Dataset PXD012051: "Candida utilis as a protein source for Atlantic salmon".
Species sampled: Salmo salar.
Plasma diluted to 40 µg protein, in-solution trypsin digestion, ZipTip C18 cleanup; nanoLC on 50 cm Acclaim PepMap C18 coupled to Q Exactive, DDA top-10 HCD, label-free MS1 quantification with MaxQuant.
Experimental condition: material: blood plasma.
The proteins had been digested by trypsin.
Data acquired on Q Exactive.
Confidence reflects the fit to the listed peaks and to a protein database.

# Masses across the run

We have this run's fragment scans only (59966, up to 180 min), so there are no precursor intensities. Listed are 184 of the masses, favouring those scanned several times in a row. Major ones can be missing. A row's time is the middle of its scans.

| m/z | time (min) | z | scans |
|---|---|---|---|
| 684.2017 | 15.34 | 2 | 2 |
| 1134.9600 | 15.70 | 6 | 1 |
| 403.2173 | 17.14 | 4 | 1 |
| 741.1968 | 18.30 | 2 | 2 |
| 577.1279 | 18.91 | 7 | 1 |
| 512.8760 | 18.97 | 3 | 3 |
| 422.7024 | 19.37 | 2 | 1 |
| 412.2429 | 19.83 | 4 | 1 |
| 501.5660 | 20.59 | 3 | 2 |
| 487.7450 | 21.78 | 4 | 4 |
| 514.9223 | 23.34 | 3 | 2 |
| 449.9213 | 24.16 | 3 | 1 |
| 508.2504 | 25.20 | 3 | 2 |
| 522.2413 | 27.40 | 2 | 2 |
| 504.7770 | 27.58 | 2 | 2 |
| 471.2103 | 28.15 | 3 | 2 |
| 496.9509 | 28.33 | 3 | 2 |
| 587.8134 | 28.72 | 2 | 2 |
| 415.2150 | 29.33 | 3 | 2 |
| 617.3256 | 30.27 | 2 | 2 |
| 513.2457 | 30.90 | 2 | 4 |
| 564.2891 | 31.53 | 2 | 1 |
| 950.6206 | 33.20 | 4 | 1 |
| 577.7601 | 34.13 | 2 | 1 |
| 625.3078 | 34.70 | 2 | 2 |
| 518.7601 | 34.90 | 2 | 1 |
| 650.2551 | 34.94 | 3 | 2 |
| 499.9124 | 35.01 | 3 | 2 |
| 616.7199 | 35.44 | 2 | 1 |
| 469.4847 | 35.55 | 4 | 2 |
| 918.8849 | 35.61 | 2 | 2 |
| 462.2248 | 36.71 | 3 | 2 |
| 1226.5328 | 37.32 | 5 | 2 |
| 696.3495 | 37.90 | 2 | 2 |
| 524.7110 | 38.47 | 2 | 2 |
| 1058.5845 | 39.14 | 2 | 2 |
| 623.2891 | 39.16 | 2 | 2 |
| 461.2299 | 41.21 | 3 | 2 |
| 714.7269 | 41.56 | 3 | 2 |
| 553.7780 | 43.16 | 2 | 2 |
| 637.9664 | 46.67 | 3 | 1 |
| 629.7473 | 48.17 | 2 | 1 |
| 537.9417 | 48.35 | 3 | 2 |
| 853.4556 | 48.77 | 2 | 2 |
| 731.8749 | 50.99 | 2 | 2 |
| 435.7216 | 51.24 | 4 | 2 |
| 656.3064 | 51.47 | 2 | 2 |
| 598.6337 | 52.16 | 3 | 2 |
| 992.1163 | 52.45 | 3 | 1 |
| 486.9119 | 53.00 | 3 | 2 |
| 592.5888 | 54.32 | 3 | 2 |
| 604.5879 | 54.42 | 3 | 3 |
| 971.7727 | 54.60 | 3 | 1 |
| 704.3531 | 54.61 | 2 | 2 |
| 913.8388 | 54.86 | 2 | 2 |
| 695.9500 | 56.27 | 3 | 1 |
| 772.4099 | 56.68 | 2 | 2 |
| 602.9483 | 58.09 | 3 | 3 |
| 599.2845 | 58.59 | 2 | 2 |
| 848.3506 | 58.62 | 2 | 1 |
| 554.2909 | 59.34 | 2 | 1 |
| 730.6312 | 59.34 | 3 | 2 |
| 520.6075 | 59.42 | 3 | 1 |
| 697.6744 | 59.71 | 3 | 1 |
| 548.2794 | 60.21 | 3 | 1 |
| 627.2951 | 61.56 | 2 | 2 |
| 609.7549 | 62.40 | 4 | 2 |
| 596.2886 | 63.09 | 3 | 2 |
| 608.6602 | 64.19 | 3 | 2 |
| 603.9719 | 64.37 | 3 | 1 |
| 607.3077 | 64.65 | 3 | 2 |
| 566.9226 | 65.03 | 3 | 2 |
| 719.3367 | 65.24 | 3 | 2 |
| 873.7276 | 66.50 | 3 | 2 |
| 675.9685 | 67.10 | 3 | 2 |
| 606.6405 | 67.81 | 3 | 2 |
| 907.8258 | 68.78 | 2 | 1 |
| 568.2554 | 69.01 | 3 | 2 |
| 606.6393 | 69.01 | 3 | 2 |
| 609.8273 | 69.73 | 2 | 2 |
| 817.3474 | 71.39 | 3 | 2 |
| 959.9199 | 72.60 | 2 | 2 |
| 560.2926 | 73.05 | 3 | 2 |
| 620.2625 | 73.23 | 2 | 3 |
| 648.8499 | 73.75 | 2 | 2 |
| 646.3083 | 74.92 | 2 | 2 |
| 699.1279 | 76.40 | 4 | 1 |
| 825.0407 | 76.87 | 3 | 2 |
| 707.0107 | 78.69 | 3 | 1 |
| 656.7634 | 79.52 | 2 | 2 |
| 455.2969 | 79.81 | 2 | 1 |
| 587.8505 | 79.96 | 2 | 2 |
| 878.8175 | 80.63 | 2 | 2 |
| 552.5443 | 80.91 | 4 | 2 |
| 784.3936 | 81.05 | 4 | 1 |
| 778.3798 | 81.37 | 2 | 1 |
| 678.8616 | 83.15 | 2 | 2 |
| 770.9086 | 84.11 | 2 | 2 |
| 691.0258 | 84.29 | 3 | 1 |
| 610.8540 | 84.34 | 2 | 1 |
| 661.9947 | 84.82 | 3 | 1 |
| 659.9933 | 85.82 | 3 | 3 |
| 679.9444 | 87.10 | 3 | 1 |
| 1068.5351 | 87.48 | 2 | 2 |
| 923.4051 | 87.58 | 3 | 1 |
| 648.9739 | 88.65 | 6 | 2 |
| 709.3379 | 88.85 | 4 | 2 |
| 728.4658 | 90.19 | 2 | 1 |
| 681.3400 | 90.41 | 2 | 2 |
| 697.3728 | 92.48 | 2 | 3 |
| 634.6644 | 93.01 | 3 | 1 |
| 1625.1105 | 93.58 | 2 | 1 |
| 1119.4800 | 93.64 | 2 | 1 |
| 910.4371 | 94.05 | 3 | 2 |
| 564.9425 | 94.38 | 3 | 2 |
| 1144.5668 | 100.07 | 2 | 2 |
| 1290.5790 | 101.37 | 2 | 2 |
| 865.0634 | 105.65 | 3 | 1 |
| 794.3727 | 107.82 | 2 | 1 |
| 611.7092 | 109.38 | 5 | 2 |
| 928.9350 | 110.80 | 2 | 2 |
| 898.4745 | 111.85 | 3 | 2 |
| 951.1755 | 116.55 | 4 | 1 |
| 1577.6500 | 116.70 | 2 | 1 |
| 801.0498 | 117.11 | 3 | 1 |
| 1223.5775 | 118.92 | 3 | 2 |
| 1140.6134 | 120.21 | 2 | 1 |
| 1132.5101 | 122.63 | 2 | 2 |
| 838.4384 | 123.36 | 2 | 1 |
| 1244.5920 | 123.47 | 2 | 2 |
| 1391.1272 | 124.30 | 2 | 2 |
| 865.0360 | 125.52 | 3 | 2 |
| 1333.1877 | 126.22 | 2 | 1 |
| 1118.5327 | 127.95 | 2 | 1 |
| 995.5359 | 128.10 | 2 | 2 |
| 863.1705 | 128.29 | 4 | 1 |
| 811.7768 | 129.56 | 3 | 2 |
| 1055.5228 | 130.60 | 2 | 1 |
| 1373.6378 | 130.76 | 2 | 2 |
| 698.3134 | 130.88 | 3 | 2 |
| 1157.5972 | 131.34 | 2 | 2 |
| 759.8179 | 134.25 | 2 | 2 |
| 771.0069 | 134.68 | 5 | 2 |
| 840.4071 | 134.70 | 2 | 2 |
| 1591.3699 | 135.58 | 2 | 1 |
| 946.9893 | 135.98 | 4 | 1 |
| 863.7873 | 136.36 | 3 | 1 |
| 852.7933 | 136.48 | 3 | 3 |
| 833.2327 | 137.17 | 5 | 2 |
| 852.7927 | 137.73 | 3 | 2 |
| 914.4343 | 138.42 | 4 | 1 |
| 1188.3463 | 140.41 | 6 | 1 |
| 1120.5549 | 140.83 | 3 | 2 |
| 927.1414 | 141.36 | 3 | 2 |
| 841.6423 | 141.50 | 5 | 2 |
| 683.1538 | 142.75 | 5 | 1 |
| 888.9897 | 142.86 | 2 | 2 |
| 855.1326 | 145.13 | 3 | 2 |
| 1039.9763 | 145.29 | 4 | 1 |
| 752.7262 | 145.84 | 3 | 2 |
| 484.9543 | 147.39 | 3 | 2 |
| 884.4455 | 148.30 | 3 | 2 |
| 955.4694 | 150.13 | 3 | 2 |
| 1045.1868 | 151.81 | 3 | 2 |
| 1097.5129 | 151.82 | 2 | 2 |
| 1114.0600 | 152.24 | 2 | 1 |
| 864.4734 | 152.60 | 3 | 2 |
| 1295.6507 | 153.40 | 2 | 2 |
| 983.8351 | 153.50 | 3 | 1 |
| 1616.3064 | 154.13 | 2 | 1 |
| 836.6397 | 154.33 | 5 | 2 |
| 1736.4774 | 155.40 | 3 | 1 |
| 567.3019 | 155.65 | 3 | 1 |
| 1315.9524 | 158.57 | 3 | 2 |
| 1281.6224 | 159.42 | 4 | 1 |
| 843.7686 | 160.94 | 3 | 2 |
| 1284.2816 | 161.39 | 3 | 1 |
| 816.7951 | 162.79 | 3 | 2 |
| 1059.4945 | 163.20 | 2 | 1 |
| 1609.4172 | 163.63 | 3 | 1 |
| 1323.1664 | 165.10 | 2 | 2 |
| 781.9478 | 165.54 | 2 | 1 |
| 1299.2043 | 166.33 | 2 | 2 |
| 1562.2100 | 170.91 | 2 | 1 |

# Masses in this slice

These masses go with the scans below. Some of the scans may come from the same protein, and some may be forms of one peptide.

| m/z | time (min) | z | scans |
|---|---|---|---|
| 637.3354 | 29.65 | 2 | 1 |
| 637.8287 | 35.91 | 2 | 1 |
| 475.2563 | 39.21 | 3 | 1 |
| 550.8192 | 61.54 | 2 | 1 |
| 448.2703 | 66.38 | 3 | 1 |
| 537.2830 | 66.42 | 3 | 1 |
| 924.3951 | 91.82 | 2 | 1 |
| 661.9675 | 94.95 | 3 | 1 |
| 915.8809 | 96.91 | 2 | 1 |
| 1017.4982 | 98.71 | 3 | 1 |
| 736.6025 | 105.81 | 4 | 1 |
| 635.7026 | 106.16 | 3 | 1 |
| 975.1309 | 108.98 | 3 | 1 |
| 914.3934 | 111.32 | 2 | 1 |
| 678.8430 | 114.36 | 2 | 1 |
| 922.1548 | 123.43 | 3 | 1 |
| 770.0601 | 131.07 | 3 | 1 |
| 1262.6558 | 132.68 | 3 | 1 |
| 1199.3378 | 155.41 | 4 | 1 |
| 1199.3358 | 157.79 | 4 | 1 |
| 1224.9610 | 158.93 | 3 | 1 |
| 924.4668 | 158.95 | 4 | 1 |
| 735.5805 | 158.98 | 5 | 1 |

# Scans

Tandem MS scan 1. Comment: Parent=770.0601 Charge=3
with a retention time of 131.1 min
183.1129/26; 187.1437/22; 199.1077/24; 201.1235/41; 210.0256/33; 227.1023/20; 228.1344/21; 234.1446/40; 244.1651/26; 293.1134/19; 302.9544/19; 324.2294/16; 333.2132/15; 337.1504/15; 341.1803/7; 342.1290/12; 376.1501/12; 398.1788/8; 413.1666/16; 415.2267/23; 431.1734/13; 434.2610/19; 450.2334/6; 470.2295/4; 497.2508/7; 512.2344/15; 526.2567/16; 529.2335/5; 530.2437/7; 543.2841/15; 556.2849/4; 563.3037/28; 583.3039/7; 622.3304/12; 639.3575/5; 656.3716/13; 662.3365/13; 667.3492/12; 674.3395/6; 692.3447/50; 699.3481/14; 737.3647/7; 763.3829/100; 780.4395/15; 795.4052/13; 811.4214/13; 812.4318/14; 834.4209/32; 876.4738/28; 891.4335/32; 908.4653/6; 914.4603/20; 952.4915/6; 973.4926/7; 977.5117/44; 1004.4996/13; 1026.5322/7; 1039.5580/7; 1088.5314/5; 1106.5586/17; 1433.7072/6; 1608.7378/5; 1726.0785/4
Proposed sequence: LPW(diox)NVGLLNYETIAEETVSK, medium, 80%; anything else, very low, 20%
Protein: Complement component C9 (c9, A0A1S3LT49), if the peptide is right
Peaks accounted for: 234.1446: y2; 333.2132: y3; 434.2610: y4; 563.3037: y5; 692.3447: y6; 763.3829: y7; 876.4738: y8; 977.5117: y9; 1106.5586: y10; 699.3481: b6; 812.4318: b7; 1039.5580: b9; 674.3395: y6-18; 795.4052: b7-17

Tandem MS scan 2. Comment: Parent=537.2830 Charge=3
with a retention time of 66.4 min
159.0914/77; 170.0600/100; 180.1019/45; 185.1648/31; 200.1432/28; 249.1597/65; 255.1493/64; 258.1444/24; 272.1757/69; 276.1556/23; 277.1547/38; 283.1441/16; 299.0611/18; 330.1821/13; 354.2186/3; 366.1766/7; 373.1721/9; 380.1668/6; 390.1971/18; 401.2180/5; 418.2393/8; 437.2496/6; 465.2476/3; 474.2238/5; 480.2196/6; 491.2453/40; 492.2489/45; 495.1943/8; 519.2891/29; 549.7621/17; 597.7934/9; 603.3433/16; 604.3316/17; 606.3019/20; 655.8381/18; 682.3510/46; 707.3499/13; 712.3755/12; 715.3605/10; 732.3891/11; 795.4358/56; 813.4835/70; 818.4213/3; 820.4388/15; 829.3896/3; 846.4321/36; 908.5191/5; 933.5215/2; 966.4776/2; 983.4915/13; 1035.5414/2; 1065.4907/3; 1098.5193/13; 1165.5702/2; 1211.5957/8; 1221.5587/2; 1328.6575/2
Proposed sequence: WLVLDHNQITNEK, high, 99%
Protein: Lumican (lum, A0A1S3N0Y4)
Peaks accounted for: 276.1556: y2; 390.1971: y3; 491.2453: y4; 604.3316: y5; 732.3891: y6; 846.4321: y7; 983.4915: y8; 492.2489: y8^2; 1098.5193: y9; 549.7621: y9^2; 1211.5957: y10; 606.3019: y10^2; 655.8381: y11^2; 712.3755: y12^2; 258.1444: y2-18; 373.1721: y3-17; 474.2238: y4-17; 715.3605: y6-17; 597.7934: y10-17^2; 272.1757: a2; 366.1766: int LDH; 380.1668: int HNQ; 465.2476: int VLDH; 480.2196: int LDHN; 495.1943: int DHNQ; 159.0914: immonium W
Likely also present: YLLYTSVGR, charge 2, m/z 536.29; its peaks: 277.1547: b2; 418.2393: y4; 519.2891: y5; 682.3510: y6; 795.4358: y7; 908.5191: y8

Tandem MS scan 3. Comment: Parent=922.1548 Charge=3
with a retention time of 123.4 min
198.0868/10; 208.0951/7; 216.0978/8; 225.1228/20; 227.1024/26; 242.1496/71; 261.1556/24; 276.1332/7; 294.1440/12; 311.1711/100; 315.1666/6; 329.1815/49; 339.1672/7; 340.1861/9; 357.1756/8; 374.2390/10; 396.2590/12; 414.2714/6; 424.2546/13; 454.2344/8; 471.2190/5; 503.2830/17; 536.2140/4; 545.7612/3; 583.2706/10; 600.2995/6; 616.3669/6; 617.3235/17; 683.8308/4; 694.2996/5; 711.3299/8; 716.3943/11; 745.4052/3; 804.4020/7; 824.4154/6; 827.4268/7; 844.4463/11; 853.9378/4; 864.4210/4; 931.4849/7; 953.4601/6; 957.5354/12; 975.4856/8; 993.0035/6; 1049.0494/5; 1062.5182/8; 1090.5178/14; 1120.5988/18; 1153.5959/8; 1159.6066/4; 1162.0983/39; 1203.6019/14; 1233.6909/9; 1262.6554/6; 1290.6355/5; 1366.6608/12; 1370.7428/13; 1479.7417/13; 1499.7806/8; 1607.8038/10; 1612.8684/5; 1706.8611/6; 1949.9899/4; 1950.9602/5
Proposed sequence: LQSIPEINEQLEHLYLQVNEINK, high, 99%
Protein: Lumican (lum, A0A1S3N0Y4)
Peaks accounted for: 261.1556: y2; 374.2390: y3; 503.2830: y4; 617.3235: y5; 716.3943: y6; 844.4463: y7; 957.5354: y8; 1120.5988: y9; 1233.6909: y10; 1370.7428: y11; 1499.7806: y12; 1612.8684: y13; 1049.0494: y17^2; 1162.0983: y19^2; 242.1496: b2; 329.1815: b3; 600.2995: y5-17; 827.4268: y7-17; 1153.5959: y19-17^2; 225.1228: b2-17; 311.1711: b3-18; 424.2546: b4-18; 198.0868: int QS-18; 216.0978: int QS; 227.1024: int PE; 339.1672: int EIN-18; 340.1861: int IPE; 357.1756: int EIN; 471.2190: int QVNE; 583.2706: int PEINE; 711.3299: int PEINEQ
Likely also present: AFGYNMDIWEIGIEGK, charge 2, m/z 921.94; its peaks: 276.1332: b3; 616.3669: y6; 745.4052: y7; 931.4849: y8; 1290.6355: y11

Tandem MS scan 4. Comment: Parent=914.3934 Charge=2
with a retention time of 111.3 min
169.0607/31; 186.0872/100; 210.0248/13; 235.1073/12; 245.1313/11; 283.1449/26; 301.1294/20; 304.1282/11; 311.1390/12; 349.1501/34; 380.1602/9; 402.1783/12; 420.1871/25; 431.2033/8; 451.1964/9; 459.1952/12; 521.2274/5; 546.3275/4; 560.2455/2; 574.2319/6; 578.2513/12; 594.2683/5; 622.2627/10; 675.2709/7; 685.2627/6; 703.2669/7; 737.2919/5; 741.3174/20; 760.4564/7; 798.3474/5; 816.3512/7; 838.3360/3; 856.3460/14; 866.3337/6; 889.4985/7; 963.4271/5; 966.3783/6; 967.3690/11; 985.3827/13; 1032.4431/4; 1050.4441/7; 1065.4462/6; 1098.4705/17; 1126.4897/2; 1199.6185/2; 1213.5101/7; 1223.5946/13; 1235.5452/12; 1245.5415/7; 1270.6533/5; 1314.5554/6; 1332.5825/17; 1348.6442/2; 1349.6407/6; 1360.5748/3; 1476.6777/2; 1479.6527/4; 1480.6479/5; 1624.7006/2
Proposed sequence: GQYFSFLEDYGTHYT, high, 99%
Protein: Complement component C9 (c9, A0A1S3LT49)
Peaks accounted for: 420.1871: y3; 521.2274: y4; 578.2513: y5; 741.3174: y6; 856.3460: y7; 985.3827: y8; 1098.4705: y9; 1245.5415: y10; 1332.5825: y11; 1479.6527: y12; 186.0872: b2; 349.1501: b3; 402.1783: y3-18; 560.2455: y5-18; 838.3360: y7-18; 967.3690: y8-18; 1314.5554: y11-18; 1624.7006: y13-18; 169.0607: b2-17; 235.1073: int FS; 283.1449: int YF-28; 301.1294: int HY; 311.1390: int YF; 459.1952: int YGTH; 1480.6479: y12 iso1

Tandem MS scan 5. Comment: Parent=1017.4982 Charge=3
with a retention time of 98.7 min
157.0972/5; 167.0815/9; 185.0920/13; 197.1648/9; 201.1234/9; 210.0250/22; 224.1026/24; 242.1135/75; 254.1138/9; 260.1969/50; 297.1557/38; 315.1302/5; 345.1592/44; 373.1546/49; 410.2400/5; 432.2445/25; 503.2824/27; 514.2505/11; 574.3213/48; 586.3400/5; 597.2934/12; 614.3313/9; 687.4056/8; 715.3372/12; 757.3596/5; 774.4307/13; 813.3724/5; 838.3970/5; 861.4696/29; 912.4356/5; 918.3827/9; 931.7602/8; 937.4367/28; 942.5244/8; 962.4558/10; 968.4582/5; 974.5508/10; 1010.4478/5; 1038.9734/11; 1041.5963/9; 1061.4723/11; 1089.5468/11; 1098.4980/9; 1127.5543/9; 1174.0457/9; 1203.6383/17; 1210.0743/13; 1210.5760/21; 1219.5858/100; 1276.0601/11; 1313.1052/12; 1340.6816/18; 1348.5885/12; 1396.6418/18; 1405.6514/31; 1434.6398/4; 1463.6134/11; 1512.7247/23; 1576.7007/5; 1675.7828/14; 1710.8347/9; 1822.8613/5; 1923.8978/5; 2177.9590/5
Proposed sequence: KLPSGMPSSLETFYGDHNDISSIAAGDLK, high, 99%
Protein: Lumican (lum, A0A1S3N0Y4)
Peaks accounted for: 260.1969: y2; 432.2445: y4; 503.2824: y5; 574.3213: y6; 687.4056: y7; 774.4307: y8; 861.4696: y9; 974.5508: y10; 1203.6383: y12; 1340.6816: y13; 1512.7247: y15; 1675.7828: y16; 838.3970: y16^2; 1822.8613: y17; 1923.8978: y18; 962.4558: y18^2; 1313.1052: y25^2; 614.3313: b6; 1127.5543: b11; 1710.8347: b16; 1038.9734: b19^2; 1210.0743: y23-18^2; 1210.5760: y23-17^2; 1396.6418: y27-17^2; 1174.0457: b22-17^2; 586.3400: a6; 224.1026: int PSG-18; 242.1135: int PSG; 315.1302: int AAGD; 373.1546: int PSGM; 514.2505: int PSSLE

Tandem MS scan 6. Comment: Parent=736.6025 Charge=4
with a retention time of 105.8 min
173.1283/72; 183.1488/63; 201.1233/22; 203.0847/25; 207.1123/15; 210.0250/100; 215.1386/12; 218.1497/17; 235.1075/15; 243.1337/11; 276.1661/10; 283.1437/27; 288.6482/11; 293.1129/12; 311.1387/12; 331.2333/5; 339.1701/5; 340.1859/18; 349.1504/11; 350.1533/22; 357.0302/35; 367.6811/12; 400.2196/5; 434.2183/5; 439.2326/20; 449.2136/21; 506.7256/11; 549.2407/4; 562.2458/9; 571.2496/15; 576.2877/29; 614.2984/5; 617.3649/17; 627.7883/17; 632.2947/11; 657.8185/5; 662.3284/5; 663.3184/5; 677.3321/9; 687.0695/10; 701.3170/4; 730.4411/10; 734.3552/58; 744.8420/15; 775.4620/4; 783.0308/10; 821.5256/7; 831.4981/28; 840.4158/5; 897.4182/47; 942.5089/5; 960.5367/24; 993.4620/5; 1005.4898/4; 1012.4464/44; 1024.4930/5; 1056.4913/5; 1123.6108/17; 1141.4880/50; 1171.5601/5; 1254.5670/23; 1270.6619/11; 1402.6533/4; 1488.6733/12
Proposed sequence: SLPLEYEKGQYFSFLEDYGTHYTR, high, 99%
Protein: Complement component C9 (c9, A0A1S3LT49)
Peaks accounted for: 276.1661: y2; 439.2326: y3; 576.2877: y4; 288.6482: y4^2; 677.3321: y5; 339.1701: y5^2; 734.3552: y6; 367.6811: y6^2; 897.4182: y7; 449.2136: y7^2; 1012.4464: y8; 506.7256: y8^2; 1141.4880: y9; 571.2496: y9^2; 1254.5670: y10; 627.7883: y10^2; 701.3170: y11^2; 1488.6733: y12; 744.8420: y12^2; 1056.4913: y17^2; 201.1233: b2; 562.2458: y9-18^2; 173.1283: a2; 207.1123: int FS-28; 215.1386: int LE-28; 235.1075: int FS; 243.1337: int LE; 283.1437: int YF-28; 293.1129: int EY; 311.1387: int YF; 340.1859: int PLE; 349.1504: int GQY; 632.2947: int PLEYE

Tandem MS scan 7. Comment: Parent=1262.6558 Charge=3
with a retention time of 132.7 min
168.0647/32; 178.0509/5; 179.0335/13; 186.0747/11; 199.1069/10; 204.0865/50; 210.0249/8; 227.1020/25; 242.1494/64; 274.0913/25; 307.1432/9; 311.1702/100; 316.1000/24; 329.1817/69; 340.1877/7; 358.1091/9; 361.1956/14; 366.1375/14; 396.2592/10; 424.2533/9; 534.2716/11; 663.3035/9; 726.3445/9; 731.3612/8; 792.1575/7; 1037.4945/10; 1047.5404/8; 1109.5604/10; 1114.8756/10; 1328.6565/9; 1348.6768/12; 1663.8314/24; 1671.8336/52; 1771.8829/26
Proposed sequence: LQSIPEIN(deam)EQLEHLYLQVNEINKFNLENIC(cam)K via the M+2 peak, very low, 15%; LQSIPEINEQLEHLYLQVN(deam)EINKFNLENIC(cam)K via the M+2 peak, very low, 15%; LQSIPEINEQLEHLYLQVNEIN(deam)KFNLENIC(cam)K via the M+2 peak, very low, 15%; anything else, low, 55%
Protein: Lumican (lum, A0A1S3N0Y4), if the peptide is right
Peaks accounted for, taking the likeliest candidate: 307.1432: y2; 534.2716: y4; 663.3035: y5; 1037.4945: y8; 1671.8336: y27^2; 1771.8829: y29^2; 242.1494: b2; 329.1817: b3; 311.1702: b3-18; 424.2533: b4-18; 199.1069: int PE-28; 227.1020: int PE; 340.1877: int IPE

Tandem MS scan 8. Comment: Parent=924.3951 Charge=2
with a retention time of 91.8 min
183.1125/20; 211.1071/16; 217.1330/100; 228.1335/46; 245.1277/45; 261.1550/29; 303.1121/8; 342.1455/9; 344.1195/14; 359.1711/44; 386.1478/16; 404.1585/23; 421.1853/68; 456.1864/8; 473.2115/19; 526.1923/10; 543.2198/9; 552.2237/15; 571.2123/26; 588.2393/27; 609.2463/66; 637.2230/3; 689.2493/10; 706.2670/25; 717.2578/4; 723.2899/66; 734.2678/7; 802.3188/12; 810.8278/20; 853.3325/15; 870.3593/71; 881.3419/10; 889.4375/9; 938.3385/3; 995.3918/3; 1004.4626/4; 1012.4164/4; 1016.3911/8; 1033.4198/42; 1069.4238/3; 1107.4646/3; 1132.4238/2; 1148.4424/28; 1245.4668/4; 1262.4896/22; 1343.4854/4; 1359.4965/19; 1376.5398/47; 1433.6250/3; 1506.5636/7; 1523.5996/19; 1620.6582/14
Proposed sequence: INPFNNDYFNGMC(cam)NK, high, 99%
Protein: Complement component C9 (c9, A0A1S3LT49)
Peaks accounted for: 261.1550: y2; 421.1853: y3; 552.2237: y4; 609.2463: y5; 723.2899: y6; 870.3593: y7; 1033.4198: y8; 1148.4424: y9; 1262.4896: y10; 1376.5398: y11; 1523.5996: y12; 1620.6582: y13; 810.8278: y13^2; 228.1335: b2; 404.1585: y3-17; 706.2670: y6-17; 853.3325: y7-17; 1016.3911: y8-17; 1245.4668: y10-17; 1359.4965: y11-17; 1506.5636: y12-17; 802.3188: y13-17^2; 211.1071: b2-17; 217.1330: int PF-28; 245.1277: int PF; 303.1121: int NGM; 344.1195: int NND; 359.1711: int NPF; 473.2115: int NPFN; 588.2393: int PFNND

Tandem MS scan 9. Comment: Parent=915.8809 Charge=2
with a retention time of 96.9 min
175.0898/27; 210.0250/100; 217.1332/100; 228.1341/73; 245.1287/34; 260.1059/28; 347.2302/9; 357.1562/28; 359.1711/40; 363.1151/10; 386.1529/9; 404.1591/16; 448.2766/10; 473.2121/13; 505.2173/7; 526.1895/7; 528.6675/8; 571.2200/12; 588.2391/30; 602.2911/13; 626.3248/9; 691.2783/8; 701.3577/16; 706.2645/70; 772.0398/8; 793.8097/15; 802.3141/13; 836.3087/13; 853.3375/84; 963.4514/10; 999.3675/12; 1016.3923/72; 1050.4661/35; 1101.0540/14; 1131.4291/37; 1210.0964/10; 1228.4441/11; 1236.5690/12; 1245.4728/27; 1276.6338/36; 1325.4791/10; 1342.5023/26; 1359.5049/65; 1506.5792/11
Compared with scan 8, this peptide measures about 17.03 Da lighter. The peaks in common include that scan's b2. Moved by the same mass: that scan's y3 to 404.1591, y6 to 706.2645, y7 to 853.3375, y8 to 1016.3923, y9 to 1131.4291.
Proposed sequence: INPFNNDYFNGMC(cam)N(-nh3)K, medium, 65%; INPFNNDYFN(-nh3)GMC(cam)NK, very low, 10%; anything else, very low, 25%
Same sequence; the site is what is uncertain.
Protein: Complement component C9 (c9, A0A1S3LT49), if the peptide is right
Peaks accounted for, taking the likeliest candidate: 404.1591: y3; 706.2645: y6; 853.3375: y7; 1016.3923: y8; 1131.4291: y9; 1245.4728: y10; 1359.5049: y11; 1506.5792: y12; 802.3141: y13^2; 228.1341: b2; 836.3087: y7-17; 999.3675: y8-17; 1228.4441: y10-17; 1342.5023: y11-17; 793.8097: y13-17^2; 217.1332: int PF-28; 245.1287: int PF; 359.1711: int NPF; 473.2121: int NPFN; 588.2391: int PFNND

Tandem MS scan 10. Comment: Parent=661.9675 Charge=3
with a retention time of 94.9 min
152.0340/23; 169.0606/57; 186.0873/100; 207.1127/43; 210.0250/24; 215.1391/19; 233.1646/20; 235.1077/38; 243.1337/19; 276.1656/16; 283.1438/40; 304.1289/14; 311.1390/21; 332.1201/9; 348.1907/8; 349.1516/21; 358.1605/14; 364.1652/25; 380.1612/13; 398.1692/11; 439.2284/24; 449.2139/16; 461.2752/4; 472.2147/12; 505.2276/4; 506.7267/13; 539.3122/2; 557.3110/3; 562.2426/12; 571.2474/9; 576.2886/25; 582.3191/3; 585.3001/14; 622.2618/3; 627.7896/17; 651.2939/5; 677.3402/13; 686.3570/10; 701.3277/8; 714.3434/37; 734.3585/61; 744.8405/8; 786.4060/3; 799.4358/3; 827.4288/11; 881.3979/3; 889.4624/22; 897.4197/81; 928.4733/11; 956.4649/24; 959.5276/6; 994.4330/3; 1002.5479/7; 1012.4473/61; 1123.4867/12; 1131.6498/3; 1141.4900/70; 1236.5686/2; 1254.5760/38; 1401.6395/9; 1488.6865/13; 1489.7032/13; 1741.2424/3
Relative to scan 4, this peptide measures about 156.11 Da heavier. Shared peaks include scan 4's b2 and b3. Shifted by that mass: scan 4's y3 to 576.2886 (y4 here), y4 to 677.3402 (y5 here), y5 to 734.3585 (y6 here), y6 to 897.4197 (y7 here), y7 to 1012.4473 (y8 here).
Proposed sequence: GQYFSFLEDYGTHYTR, high, 99%
Protein: Complement component C9 (c9, A0A1S3LT49)
Peaks accounted for: 276.1656: y2; 439.2284: y3; 576.2886: y4; 677.3402: y5; 734.3585: y6; 897.4197: y7; 449.2139: y7^2; 1012.4473: y8; 506.7267: y8^2; 1141.4900: y9; 571.2474: y9^2; 1254.5760: y10; 627.7896: y10^2; 1401.6395: y11; 701.3277: y11^2; 1488.6865: y12; 744.8405: y12^2; 186.0873: b2; 349.1516: b3; 994.4330: y8-18; 1123.4867: y9-18; 562.2426: y9-18^2; 1236.5686: y10-18; 169.0606: b2-17; 332.1201: b3-17; 207.1127: int FS-28; 215.1391: int LE-28; 235.1077: int FS; 243.1337: int LE; 283.1438: int YF-28; 311.1390: int YF; 348.1907: int SFL; 358.1605: int LED; 380.1612: int YFS-18; 398.1692: int YFS; 505.2276: int FLED

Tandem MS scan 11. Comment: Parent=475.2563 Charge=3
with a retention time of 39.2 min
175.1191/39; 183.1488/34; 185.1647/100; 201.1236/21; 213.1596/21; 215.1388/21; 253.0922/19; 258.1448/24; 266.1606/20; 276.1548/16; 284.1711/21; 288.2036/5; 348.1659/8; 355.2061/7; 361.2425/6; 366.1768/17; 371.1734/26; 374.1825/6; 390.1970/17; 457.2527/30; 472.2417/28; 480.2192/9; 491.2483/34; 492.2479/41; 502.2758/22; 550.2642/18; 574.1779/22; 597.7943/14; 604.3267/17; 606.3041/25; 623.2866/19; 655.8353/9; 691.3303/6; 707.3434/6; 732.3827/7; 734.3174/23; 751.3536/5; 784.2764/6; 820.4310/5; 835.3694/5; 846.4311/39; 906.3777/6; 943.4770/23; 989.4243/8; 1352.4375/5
Relative to scan 2, this peptide measures about 186.08 Da lighter. Recurring here: that scan's y3, y4, y5, y6, y7, y8^2, y10^2 and y11^2.
Proposed sequence: LVLDHNQITNEK, high, 99%
Protein: Lumican (lum, A0A1S3N0Y4)
Peaks accounted for: 276.1548: y2; 390.1970: y3; 491.2483: y4; 604.3267: y5; 732.3827: y6; 846.4311: y7; 492.2479: y8^2; 606.3041: y10^2; 655.8353: y11^2; 213.1596: b2; 820.4310: b7; 258.1448: y2-18; 597.7943: y10-17^2; 185.1647: a2; 215.1388: int IT; 253.0922: int DH; 366.1768: int LDH; 480.2192: int LDHN

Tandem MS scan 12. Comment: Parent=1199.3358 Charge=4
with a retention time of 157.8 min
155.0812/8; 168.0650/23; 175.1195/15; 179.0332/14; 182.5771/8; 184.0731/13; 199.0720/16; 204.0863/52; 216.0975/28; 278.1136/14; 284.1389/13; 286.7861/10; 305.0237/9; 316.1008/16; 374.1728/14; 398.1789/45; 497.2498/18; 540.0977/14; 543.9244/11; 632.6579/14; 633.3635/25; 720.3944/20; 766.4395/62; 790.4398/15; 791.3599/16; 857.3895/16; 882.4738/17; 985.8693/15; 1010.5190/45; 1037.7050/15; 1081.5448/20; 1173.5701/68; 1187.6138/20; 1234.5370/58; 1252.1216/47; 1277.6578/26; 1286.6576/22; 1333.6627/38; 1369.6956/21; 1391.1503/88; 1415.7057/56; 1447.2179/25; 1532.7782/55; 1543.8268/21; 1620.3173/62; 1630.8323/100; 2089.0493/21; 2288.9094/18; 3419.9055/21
Proposed sequence: NTNNN(deam)EYNRLPWNVGLLNYETIAEETVSKEIYEDTYTLLR via the M+1 peak, very low, 20%; NTNN(deam)NEYNRLPWNVGLLNYETIAEETVSKEIYEDTYTLLR via the M+1 peak, very low, 20%; NTNNNEYN(deam)RLPWNVGLLNYETIAEETVSKEIYEDTYTLLR via the M+1 peak, very low, 20%; NTN(deam)NNEYNRLPWNVGLLNYETIAEETVSKEIYEDTYTLLR via the M+1 peak, very low, 15%; anything else, very low, 25%
Protein: Complement component C9 (c9, A0A1S3LT49), if the peptide is right
Peaks accounted for, taking the likeliest candidate: 175.1195: y1; 766.4395: y6; 1010.5190: y8; 1173.5701: y9; 1286.6576: y10; 1415.7057: y11; 1543.8268: y12; 1630.8323: y13; 2089.0493: y17; 1187.6138: y20^2; 1252.1216: y21^2; 1333.6627: y22^2; 1447.2179: y24^2; 216.0975: b2; 1234.5370: b10; 497.2498: y8-17^2; 199.0720: b2-17; 857.3895: b14-17^2; 278.1136: int YN; 284.1389: int PW

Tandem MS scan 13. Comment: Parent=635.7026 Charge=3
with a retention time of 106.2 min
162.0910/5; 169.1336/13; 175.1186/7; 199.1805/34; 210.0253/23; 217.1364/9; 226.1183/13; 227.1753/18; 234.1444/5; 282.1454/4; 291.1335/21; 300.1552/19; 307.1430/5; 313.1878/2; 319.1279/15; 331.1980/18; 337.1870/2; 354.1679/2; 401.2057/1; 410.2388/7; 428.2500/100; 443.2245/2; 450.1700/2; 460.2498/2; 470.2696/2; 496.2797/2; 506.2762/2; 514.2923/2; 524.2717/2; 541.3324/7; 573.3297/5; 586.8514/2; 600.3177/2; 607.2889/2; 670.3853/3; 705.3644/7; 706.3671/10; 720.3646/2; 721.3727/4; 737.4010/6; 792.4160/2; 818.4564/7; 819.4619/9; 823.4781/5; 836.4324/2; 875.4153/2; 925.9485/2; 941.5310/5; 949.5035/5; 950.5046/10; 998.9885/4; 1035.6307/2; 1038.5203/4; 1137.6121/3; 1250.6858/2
Proposed sequence: ILFSFNKLTEAVIPPSK via the M+1 peak, fairly high, 90%
Protein: Lumican (lum, A0A1S3N0Y4)
Peaks accounted for: 234.1444: y2; 331.1980: y3; 428.2500: y4; 541.3324: y5; 941.5310: y9; 227.1753: b2; 313.1878: y3-18; 410.2388: y4-18; 705.3644: b6-17; 199.1805: a2; 282.1454: int PPS; 300.1552: int EAV; 401.2057: int TEAV; 706.3671: b6-17 iso1

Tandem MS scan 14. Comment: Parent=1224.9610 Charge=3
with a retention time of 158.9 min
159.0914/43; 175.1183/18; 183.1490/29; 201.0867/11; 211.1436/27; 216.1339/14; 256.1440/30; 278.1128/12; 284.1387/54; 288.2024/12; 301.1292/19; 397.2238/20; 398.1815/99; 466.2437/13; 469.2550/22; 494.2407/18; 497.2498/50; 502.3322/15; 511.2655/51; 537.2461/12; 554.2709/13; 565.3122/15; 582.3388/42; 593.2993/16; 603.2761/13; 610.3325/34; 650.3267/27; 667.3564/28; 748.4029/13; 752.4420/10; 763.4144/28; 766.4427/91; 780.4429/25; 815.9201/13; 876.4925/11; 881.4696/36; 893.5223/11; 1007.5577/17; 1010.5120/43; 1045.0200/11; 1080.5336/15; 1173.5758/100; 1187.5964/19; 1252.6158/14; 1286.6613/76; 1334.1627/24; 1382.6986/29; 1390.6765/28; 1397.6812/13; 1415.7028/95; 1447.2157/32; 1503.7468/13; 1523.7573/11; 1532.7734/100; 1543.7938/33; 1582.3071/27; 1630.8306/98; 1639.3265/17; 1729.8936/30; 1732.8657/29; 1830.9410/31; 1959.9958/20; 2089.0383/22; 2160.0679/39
Proposed sequence: LPWNVGLLNYETIAEETVSKEIYEDTYTLLR, high, 99%
Protein: Complement component C9 (c9, A0A1S3LT49)
Peaks accounted for: 175.1183: y1; 288.2024: y2; 502.3322: y4; 766.4427: y6; 881.4696: y7; 1010.5120: y8; 1173.5758: y9; 1286.6613: y10; 1415.7028: y11; 1543.7938: y12; 1630.8306: y13; 815.9201: y13^2; 1729.8936: y14; 1830.9410: y15; 1959.9958: y16; 2089.0383: y17; 1045.0200: y17^2; 2160.0679: y18; 1080.5336: y18^2; 1187.5964: y20^2; 1390.6765: y23^2; 1447.2157: y24^2; 1503.7468: y25^2; 211.1436: b2; 397.2238: b3; 511.2655: b4; 610.3325: b5; 667.3564: b6; 780.4429: b7; 893.5223: b8; 1007.5577: b9; 497.2498: y8-17^2; 1397.6812: y11-18; 1523.7573: y26-17^2; 494.2407: b4-17; 650.3267: b6-17; 763.4144: b7-17; 876.4925: b8-17; 1382.6986: b12-18; 183.1490: a2; 582.3388: a5; 752.4420: a7; 201.0867: int AE; 216.1339: int SK; 256.1440: int PW-28; 278.1128: int NY; 284.1387: int PW; 301.1292: int WN; 398.1815: int PWN; 554.2709: int PWNVG; 159.0914: immonium W

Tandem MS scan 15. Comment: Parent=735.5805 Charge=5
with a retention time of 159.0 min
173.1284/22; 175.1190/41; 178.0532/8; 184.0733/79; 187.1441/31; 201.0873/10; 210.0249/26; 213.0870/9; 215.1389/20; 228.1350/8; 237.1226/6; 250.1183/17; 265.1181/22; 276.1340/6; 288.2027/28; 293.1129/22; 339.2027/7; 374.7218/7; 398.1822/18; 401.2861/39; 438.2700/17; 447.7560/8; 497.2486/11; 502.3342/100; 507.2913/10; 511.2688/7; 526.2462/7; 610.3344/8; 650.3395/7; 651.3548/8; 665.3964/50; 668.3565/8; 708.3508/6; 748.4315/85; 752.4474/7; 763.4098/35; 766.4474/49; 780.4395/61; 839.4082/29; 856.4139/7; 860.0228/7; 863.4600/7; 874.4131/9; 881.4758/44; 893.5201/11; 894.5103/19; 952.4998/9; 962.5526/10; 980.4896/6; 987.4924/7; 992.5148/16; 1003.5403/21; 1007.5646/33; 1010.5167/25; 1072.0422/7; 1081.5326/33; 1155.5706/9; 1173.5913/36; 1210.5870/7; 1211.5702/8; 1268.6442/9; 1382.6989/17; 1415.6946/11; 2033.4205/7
Proposed sequence: LPWNVGLLNYETIAEETVSKEIYEDTYTLLR via the M+1 peak, high, 99%
Protein: Complement component C9 (c9, A0A1S3LT49)
Peaks accounted for: 175.1190: y1; 288.2027: y2; 401.2861: y3; 502.3342: y4; 665.3964: y5; 766.4474: y6; 881.4758: y7; 1010.5167: y8; 1173.5913: y9; 1415.6946: y11; 708.3508: y11^2; 980.4896: y16^2; 511.2688: b4; 610.3344: b5; 780.4395: b7; 893.5201: b8; 1007.5646: b9; 748.4315: y6-18; 374.7218: y6-18^2; 863.4600: y7-18; 992.5148: y8-18; 497.2486: y8-17^2; 1155.5706: y9-18; 1268.6442: y10-18; 650.3395: b6-17; 763.4098: b7-17; 1382.6989: b12-18; 752.4474: a7; 187.1441: int TI-28; 201.0873: int AE; 215.1389: int TI; 228.1350: int LN; 237.1226: int TY-28; 265.1181: int TY; 293.1129: int YE; 398.1822: int PWN

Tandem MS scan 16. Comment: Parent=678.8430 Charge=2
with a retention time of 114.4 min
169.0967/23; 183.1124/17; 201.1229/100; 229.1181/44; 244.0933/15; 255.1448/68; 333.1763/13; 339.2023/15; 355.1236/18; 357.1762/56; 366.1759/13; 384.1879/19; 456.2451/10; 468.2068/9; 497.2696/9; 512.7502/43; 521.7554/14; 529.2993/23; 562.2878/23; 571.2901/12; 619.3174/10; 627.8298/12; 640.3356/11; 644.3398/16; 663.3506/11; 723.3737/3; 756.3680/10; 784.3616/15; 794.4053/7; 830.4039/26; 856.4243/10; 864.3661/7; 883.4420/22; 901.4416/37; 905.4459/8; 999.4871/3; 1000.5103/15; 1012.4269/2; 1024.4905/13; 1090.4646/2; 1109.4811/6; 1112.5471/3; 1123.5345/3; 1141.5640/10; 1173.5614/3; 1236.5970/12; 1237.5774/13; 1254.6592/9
Proposed sequence: DLQVAGEFLEHV, high, 99%
Protein: Complement component C9 (c9, A0A1S3LT49)
Peaks accounted for: 255.1448: y2; 384.1879: y3; 497.2696: y4; 644.3398: y5; 830.4039: y7; 901.4416: y8; 1000.5103: y9; 229.1181: b2; 357.1762: b3; 456.2451: b4; 366.1759: y3-18; 201.1229: a2

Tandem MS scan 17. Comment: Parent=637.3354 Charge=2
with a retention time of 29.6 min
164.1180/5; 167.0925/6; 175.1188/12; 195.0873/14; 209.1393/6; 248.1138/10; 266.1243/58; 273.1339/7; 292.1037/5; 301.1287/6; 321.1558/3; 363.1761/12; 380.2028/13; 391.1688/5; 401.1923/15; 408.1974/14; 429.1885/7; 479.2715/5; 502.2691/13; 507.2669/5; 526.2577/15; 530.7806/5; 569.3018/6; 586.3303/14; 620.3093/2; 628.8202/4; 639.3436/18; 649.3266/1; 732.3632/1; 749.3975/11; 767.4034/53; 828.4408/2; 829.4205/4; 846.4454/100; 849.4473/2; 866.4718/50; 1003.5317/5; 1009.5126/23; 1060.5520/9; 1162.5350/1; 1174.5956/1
Proposed sequence: VNGHVQLSTYR, high, 99%
Protein: Complement component C9 (c9, A0A1S3LT49)
Peaks accounted for: 175.1188: y1; 526.2577: y4; 639.3436: y5; 767.4034: y6; 866.4718: y7; 1003.5317: y8; 502.2691: y8^2; 1060.5520: y9; 530.7806: y9^2; 1174.5956: y10; 408.1974: b4; 507.2669: b5; 321.1558: y2-17; 749.3975: y6-18; 849.4473: y7-17; 391.1688: b4-17; 380.2028: a4; 479.2715: a5; 628.8202: prec-17^2; 167.0925: int GH-28; 195.0873: int GH
Likely also present: AGHYPYPVSQR, charge 2, m/z 637.82; its peaks: 266.1243: b3; 429.1885: b4; 586.3303: y5; 846.4454: y7; 1009.5126: y8

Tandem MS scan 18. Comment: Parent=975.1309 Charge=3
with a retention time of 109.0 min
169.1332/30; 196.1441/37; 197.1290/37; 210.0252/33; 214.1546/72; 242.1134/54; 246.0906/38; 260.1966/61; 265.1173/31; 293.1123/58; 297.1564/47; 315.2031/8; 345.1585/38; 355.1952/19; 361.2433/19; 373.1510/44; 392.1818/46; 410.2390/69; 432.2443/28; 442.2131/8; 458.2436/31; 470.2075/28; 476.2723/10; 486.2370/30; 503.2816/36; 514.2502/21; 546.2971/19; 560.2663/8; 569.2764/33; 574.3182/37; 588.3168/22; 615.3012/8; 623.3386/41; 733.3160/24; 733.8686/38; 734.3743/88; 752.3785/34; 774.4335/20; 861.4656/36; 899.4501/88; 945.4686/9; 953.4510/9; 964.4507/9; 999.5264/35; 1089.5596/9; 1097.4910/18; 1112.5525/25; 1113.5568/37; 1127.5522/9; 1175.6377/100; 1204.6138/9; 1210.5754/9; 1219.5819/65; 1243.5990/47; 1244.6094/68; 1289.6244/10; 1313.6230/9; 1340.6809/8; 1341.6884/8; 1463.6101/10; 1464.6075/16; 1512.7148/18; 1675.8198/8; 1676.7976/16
Proposed sequence: LPSGMPSSLETFYGDHNDISSIAAGDLK via the M+1 peak, low, 55%; LPSGMPSSLETFYGDHN(deam)DISSIAAGDLK, very low, 20%; anything else, very low, 25%
The extra dalton could be deamidation or an isotope peak.
Protein: Lumican (lum, A0A1S3N0Y4), if the peptide is right
Peaks accounted for, taking the likeliest candidate: 260.1966: y2; 432.2443: y4; 503.2816: y5; 574.3182: y6; 774.4335: y8; 861.4656: y9; 1340.6809: y13; 1512.7148: y15; 355.1952: b4; 486.2370: b5; 953.4510: y18-18^2; 458.2436: a5; 1341.6884: y13 iso1

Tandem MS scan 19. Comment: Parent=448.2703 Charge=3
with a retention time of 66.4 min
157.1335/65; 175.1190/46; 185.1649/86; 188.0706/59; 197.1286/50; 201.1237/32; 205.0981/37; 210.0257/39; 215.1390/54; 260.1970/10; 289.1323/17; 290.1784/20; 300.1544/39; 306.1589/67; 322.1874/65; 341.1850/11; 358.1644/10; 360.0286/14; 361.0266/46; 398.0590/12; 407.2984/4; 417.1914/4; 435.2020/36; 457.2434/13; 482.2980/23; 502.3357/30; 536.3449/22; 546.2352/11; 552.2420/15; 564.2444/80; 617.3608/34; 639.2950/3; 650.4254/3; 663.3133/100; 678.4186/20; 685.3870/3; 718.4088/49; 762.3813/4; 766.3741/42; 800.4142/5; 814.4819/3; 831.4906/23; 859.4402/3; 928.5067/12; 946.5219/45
Proposed sequence: LVAIDLTN(deam)NKLK, fairly high, 95%
Protein: Lumican (lum, A0A1S3N0Y4)
Peaks accounted for: 260.1970: y2; 502.3357: y4; 617.3608: y5; 718.4088: y6; 831.4906: y7; 946.5219: y8; 928.5067: y8-18; 185.1649: a2; 300.1544: int AID

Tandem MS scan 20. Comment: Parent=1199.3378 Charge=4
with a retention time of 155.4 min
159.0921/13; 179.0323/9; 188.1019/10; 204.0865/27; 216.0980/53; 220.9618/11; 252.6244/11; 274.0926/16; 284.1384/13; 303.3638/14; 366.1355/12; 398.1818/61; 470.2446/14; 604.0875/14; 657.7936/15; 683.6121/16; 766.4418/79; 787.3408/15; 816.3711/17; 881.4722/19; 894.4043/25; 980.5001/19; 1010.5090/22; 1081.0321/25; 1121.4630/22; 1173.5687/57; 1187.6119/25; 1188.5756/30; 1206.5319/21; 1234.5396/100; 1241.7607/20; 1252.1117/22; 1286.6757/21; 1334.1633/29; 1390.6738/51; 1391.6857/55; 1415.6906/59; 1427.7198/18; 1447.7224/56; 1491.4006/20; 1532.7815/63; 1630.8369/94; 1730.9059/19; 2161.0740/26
Proposed sequence: NTNNN(deam)EYNRLPWNVGLLNYETIAEETVSKEIYEDTYTLLR via the M+1 peak, very low, 25%; NTNNNEYN(deam)RLPWNVGLLNYETIAEETVSKEIYEDTYTLLR via the M+1 peak, very low, 25%; NTNN(deam)NEYNRLPWNVGLLNYETIAEETVSKEIYEDTYTLLR via the M+1 peak, very low, 20%; NTN(deam)NNEYNRLPWNVGLLNYETIAEETVSKEIYEDTYTLLR via the M+1 peak, very low, 20%; anything else, very low, 10%
Protein: Complement component C9 (c9, A0A1S3LT49)
Peaks accounted for, taking the likeliest candidate: 766.4418: y6; 881.4722: y7; 1010.5090: y8; 1173.5687: y9; 1286.6757: y10; 1415.6906: y11; 1630.8369: y13; 980.5001: y16^2; 1187.6119: y20^2; 1252.1117: y21^2; 1390.6738: y23^2; 216.0980: b2; 1121.4630: b9; 1234.5396: b10; 816.3711: b13^2; 894.4043: b15^2; 657.7936: b11-17^2; 188.1019: a2; 284.1384: int PW; 398.1818: int PWN; 159.0921: immonium W

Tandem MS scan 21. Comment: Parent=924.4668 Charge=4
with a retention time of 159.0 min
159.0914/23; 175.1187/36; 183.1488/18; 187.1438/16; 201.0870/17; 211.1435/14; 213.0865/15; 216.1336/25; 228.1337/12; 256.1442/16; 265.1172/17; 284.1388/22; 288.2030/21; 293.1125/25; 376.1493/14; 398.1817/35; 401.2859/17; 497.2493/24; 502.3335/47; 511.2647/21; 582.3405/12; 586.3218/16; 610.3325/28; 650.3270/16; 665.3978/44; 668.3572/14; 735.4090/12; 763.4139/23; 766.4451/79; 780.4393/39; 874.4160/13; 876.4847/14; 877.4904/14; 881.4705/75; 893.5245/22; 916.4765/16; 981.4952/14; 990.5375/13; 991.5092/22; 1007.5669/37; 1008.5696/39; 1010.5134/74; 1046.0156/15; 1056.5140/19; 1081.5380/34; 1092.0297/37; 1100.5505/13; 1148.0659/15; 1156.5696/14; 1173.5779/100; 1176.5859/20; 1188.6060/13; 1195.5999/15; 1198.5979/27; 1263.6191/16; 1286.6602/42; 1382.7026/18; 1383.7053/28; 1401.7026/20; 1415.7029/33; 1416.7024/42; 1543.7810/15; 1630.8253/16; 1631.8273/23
Against scan 14, this peptide measures about 21.98 Da heavier. Shared peaks include that scan's y4, y6, y7, y8, y9, y10, y11 and y13. Moved by the same mass, divided by the ion's charge: scan 14's y20^2 to 1198.5979.
Proposed sequence: LPWNVGLLNYETIAEETVSKEIYEDTYTLLR + a sodium ion in place of a proton (+21.982 Da) (site open), fairly high, 90%
Protein: Complement component C9 (c9, A0A1S3LT49)
Peaks accounted for: 175.1187: y1; 288.2030: y2; 401.2859: y3; 502.3335: y4; 665.3978: y5; 766.4451: y6; 881.4705: y7; 1010.5134: y8; 1173.5779: y9; 1286.6602: y10; 1415.7029: y11; 1630.8253: y13; 1148.0659: y19^2; 1198.5979: y20^2; 211.1435: b2; 511.2647: b4; 610.3325: b5; 780.4393: b7; 893.5245: b8; 1007.5669: b9; 497.2493: y8-17^2; 650.3270: b6-17; 763.4139: b7-17; 990.5375: b9-17; 1382.7026: b12-18; 183.1488: a2; 582.3405: a5; 201.0870: int AE; 216.1336: int SK; 228.1337: int LN; 256.1442: int PW-28; 265.1172: int TY; 284.1388: int PW; 293.1125: int YE; 398.1817: int PWN; 159.0914: immonium W; 1008.5696: b9 iso1; 1383.7053: b12-18 iso1; 1416.7024: y11 iso1; 1631.8273: y13 iso1

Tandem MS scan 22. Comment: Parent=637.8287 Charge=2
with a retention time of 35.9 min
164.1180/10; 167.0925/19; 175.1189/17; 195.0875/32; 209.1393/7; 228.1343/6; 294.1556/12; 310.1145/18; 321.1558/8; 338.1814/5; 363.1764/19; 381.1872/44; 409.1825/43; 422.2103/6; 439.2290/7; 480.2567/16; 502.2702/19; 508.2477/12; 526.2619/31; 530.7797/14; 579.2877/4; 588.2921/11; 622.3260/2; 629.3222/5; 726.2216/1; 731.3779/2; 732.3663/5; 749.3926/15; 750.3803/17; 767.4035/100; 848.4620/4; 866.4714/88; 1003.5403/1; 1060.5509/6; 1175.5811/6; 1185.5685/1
Compared with scan 17, this peptide measures about 0.99 Da heavier. The peaks in common include that scan's y1, y4, y6, y7, y8^2, y9 and y9^2. Shifted by that mass: scan 17's b4 to 409.1825, b5 to 508.2477, y10 to 1175.5811.
Proposed sequence: VN(deam)GHVQLSTYR, high, 99%
Protein: Complement component C9 (c9, A0A1S3LT49)
Peaks accounted for: 175.1189: y1; 338.1814: y2; 439.2290: y3; 526.2619: y4; 767.4035: y6; 866.4714: y7; 502.2702: y8^2; 1060.5509: y9; 530.7797: y9^2; 1175.5811: y10; 588.2921: y10^2; 409.1825: b4; 508.2477: b5; 749.3926: b7; 321.1558: y2-17; 750.3803: y6-17; 848.4620: y7-18; 579.2877: y10-18^2; 731.3779: b7-18; 732.3663: b7-17; 381.1872: a4; 480.2567: a5; 167.0925: int GH-28; 195.0875: int GH; 228.1343: int VQ; 294.1556: int GHV; 310.1145: int N(deam)GH

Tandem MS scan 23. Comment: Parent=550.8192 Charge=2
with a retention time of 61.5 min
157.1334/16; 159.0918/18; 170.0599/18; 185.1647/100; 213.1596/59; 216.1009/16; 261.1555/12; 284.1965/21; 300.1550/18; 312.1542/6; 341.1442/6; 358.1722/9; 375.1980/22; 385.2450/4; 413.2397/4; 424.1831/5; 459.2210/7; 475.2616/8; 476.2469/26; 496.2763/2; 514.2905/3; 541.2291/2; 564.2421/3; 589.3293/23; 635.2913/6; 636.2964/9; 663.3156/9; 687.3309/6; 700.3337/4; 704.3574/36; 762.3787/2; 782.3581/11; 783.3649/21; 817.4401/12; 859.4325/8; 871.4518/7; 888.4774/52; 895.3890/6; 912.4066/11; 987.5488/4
Against scan 19, this peptide measures about 242.17 Da lighter. Moved by the same mass: scan 19's y5 to 375.1980 (y3 here), y6 to 476.2469 (y4 here), y7 to 589.3293 (y5 here), y8 to 704.3574 (y6 here).
Proposed sequence: LVAIDLTNNK, high, 99%
Protein: Lumican (lum, A0A1S3N0Y4)
Peaks accounted for: 261.1555: y2; 375.1980: y3; 476.2469: y4; 589.3293: y5; 704.3574: y6; 817.4401: y7; 888.4774: y8; 987.5488: y9; 213.1596: b2; 284.1965: b3; 358.1722: y3-17; 459.2210: y4-17; 687.3309: y6-17; 871.4518: y8-17; 185.1647: a2; 300.1550: int AID; 413.2397: int AIDL

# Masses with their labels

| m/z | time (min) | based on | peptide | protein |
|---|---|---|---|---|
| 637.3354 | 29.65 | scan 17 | VNGHVQLSTYR | Complement component C9 (A0A1S3LT49) |
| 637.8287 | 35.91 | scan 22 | VN(deam)GHVQLSTYR | Complement component C9 (A0A1S3LT49) |
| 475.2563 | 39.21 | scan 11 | LVLDHNQITNEK | lum |
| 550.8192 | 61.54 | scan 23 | LVAIDLTNNK | lum |
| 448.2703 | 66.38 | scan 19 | LVAIDLTN(deam)NKLK | lum |
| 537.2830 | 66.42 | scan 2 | WLVLDHNQITNEK | lum |
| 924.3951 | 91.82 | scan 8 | INPFNNDYFNGMC(cam)NK | Complement component C9 (A0A1S3LT49) |
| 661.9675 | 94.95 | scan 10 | GQYFSFLEDYGTHYTR | Complement component C9 (A0A1S3LT49) |
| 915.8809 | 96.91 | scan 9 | INPFNNDYFNGMC(cam)N(-nh3)K (uncertain) | Complement component C9 (A0A1S3LT49), if the peptide is right |
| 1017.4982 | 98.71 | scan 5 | KLPSGMPSSLETFYGDHNDISSIAAGDLK | lum |
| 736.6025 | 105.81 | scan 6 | SLPLEYEKGQYFSFLEDYGTHYTR | Complement component C9 (A0A1S3LT49) |
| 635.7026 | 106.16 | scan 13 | ILFSFNKLTEAVIPPSK via the M+1 peak | lum |
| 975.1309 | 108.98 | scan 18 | LPSGMPSSLETFYGDHNDISSIAAGDLK via the M+1 peak (uncertain) | lum, if the peptide is right |
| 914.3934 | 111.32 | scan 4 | GQYFSFLEDYGTHYT | Complement component C9 (A0A1S3LT49) |
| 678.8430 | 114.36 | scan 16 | DLQVAGEFLEHV | Complement component C9 (A0A1S3LT49) |
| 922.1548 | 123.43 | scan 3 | LQSIPEINEQLEHLYLQVNEINK | lum |
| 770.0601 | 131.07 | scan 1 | LPW(diox)NVGLLNYETIAEETVSK (uncertain) | Complement component C9 (A0A1S3LT49), if the peptide is right |
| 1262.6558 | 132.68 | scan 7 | LQSIPEIN(deam)EQLEHLYLQVNEINKFNLENIC(cam)K via the M+2 peak (only a guess) | lum, if the peptide is right |
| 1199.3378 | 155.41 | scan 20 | NTNNN(deam)EYNRLPWNVGLLNYETIAEETVSKEIYEDTYTLLR via the M+1 peak (uncertain) | Complement component C9 (A0A1S3LT49) |
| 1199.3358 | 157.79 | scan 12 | NTNNN(deam)EYNRLPWNVGLLNYETIAEETVSKEIYEDTYTLLR via the M+1 peak (only a guess) | Complement component C9 (A0A1S3LT49), if the peptide is right |
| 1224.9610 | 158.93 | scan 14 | LPWNVGLLNYETIAEETVSKEIYEDTYTLLR | Complement component C9 (A0A1S3LT49) |
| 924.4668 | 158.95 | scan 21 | LPWNVGLLNYETIAEETVSKEIYEDTYTLLR plus a sodium ion in place of a proton (+21.982 Da), site not determined | Complement component C9 (A0A1S3LT49) |
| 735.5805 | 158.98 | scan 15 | LPWNVGLLNYETIAEETVSKEIYEDTYTLLR via the M+1 peak | Complement component C9 (A0A1S3LT49) |

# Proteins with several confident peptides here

- Scans 2, 3, 5, 11, 13, 19 and 23: 7 peptides of Lumican (lum, A0A1S3N0Y4). These scans cover residues 114-126, 141-157, 208-248 and 288-310 of its 360 residues. Scans 7 and 18 may belong here too.
- Scans 4, 6, 8, 10, 14, 15, 16, 17, 20, 21 and 22: 8 peptides of Complement component C9 (c9, A0A1S3LT49). These scans cover residues 174-188, 191-230, 295-305, 310-321 and 323-346 of its 602 residues. Scans 1, 9 and 12 may belong here too.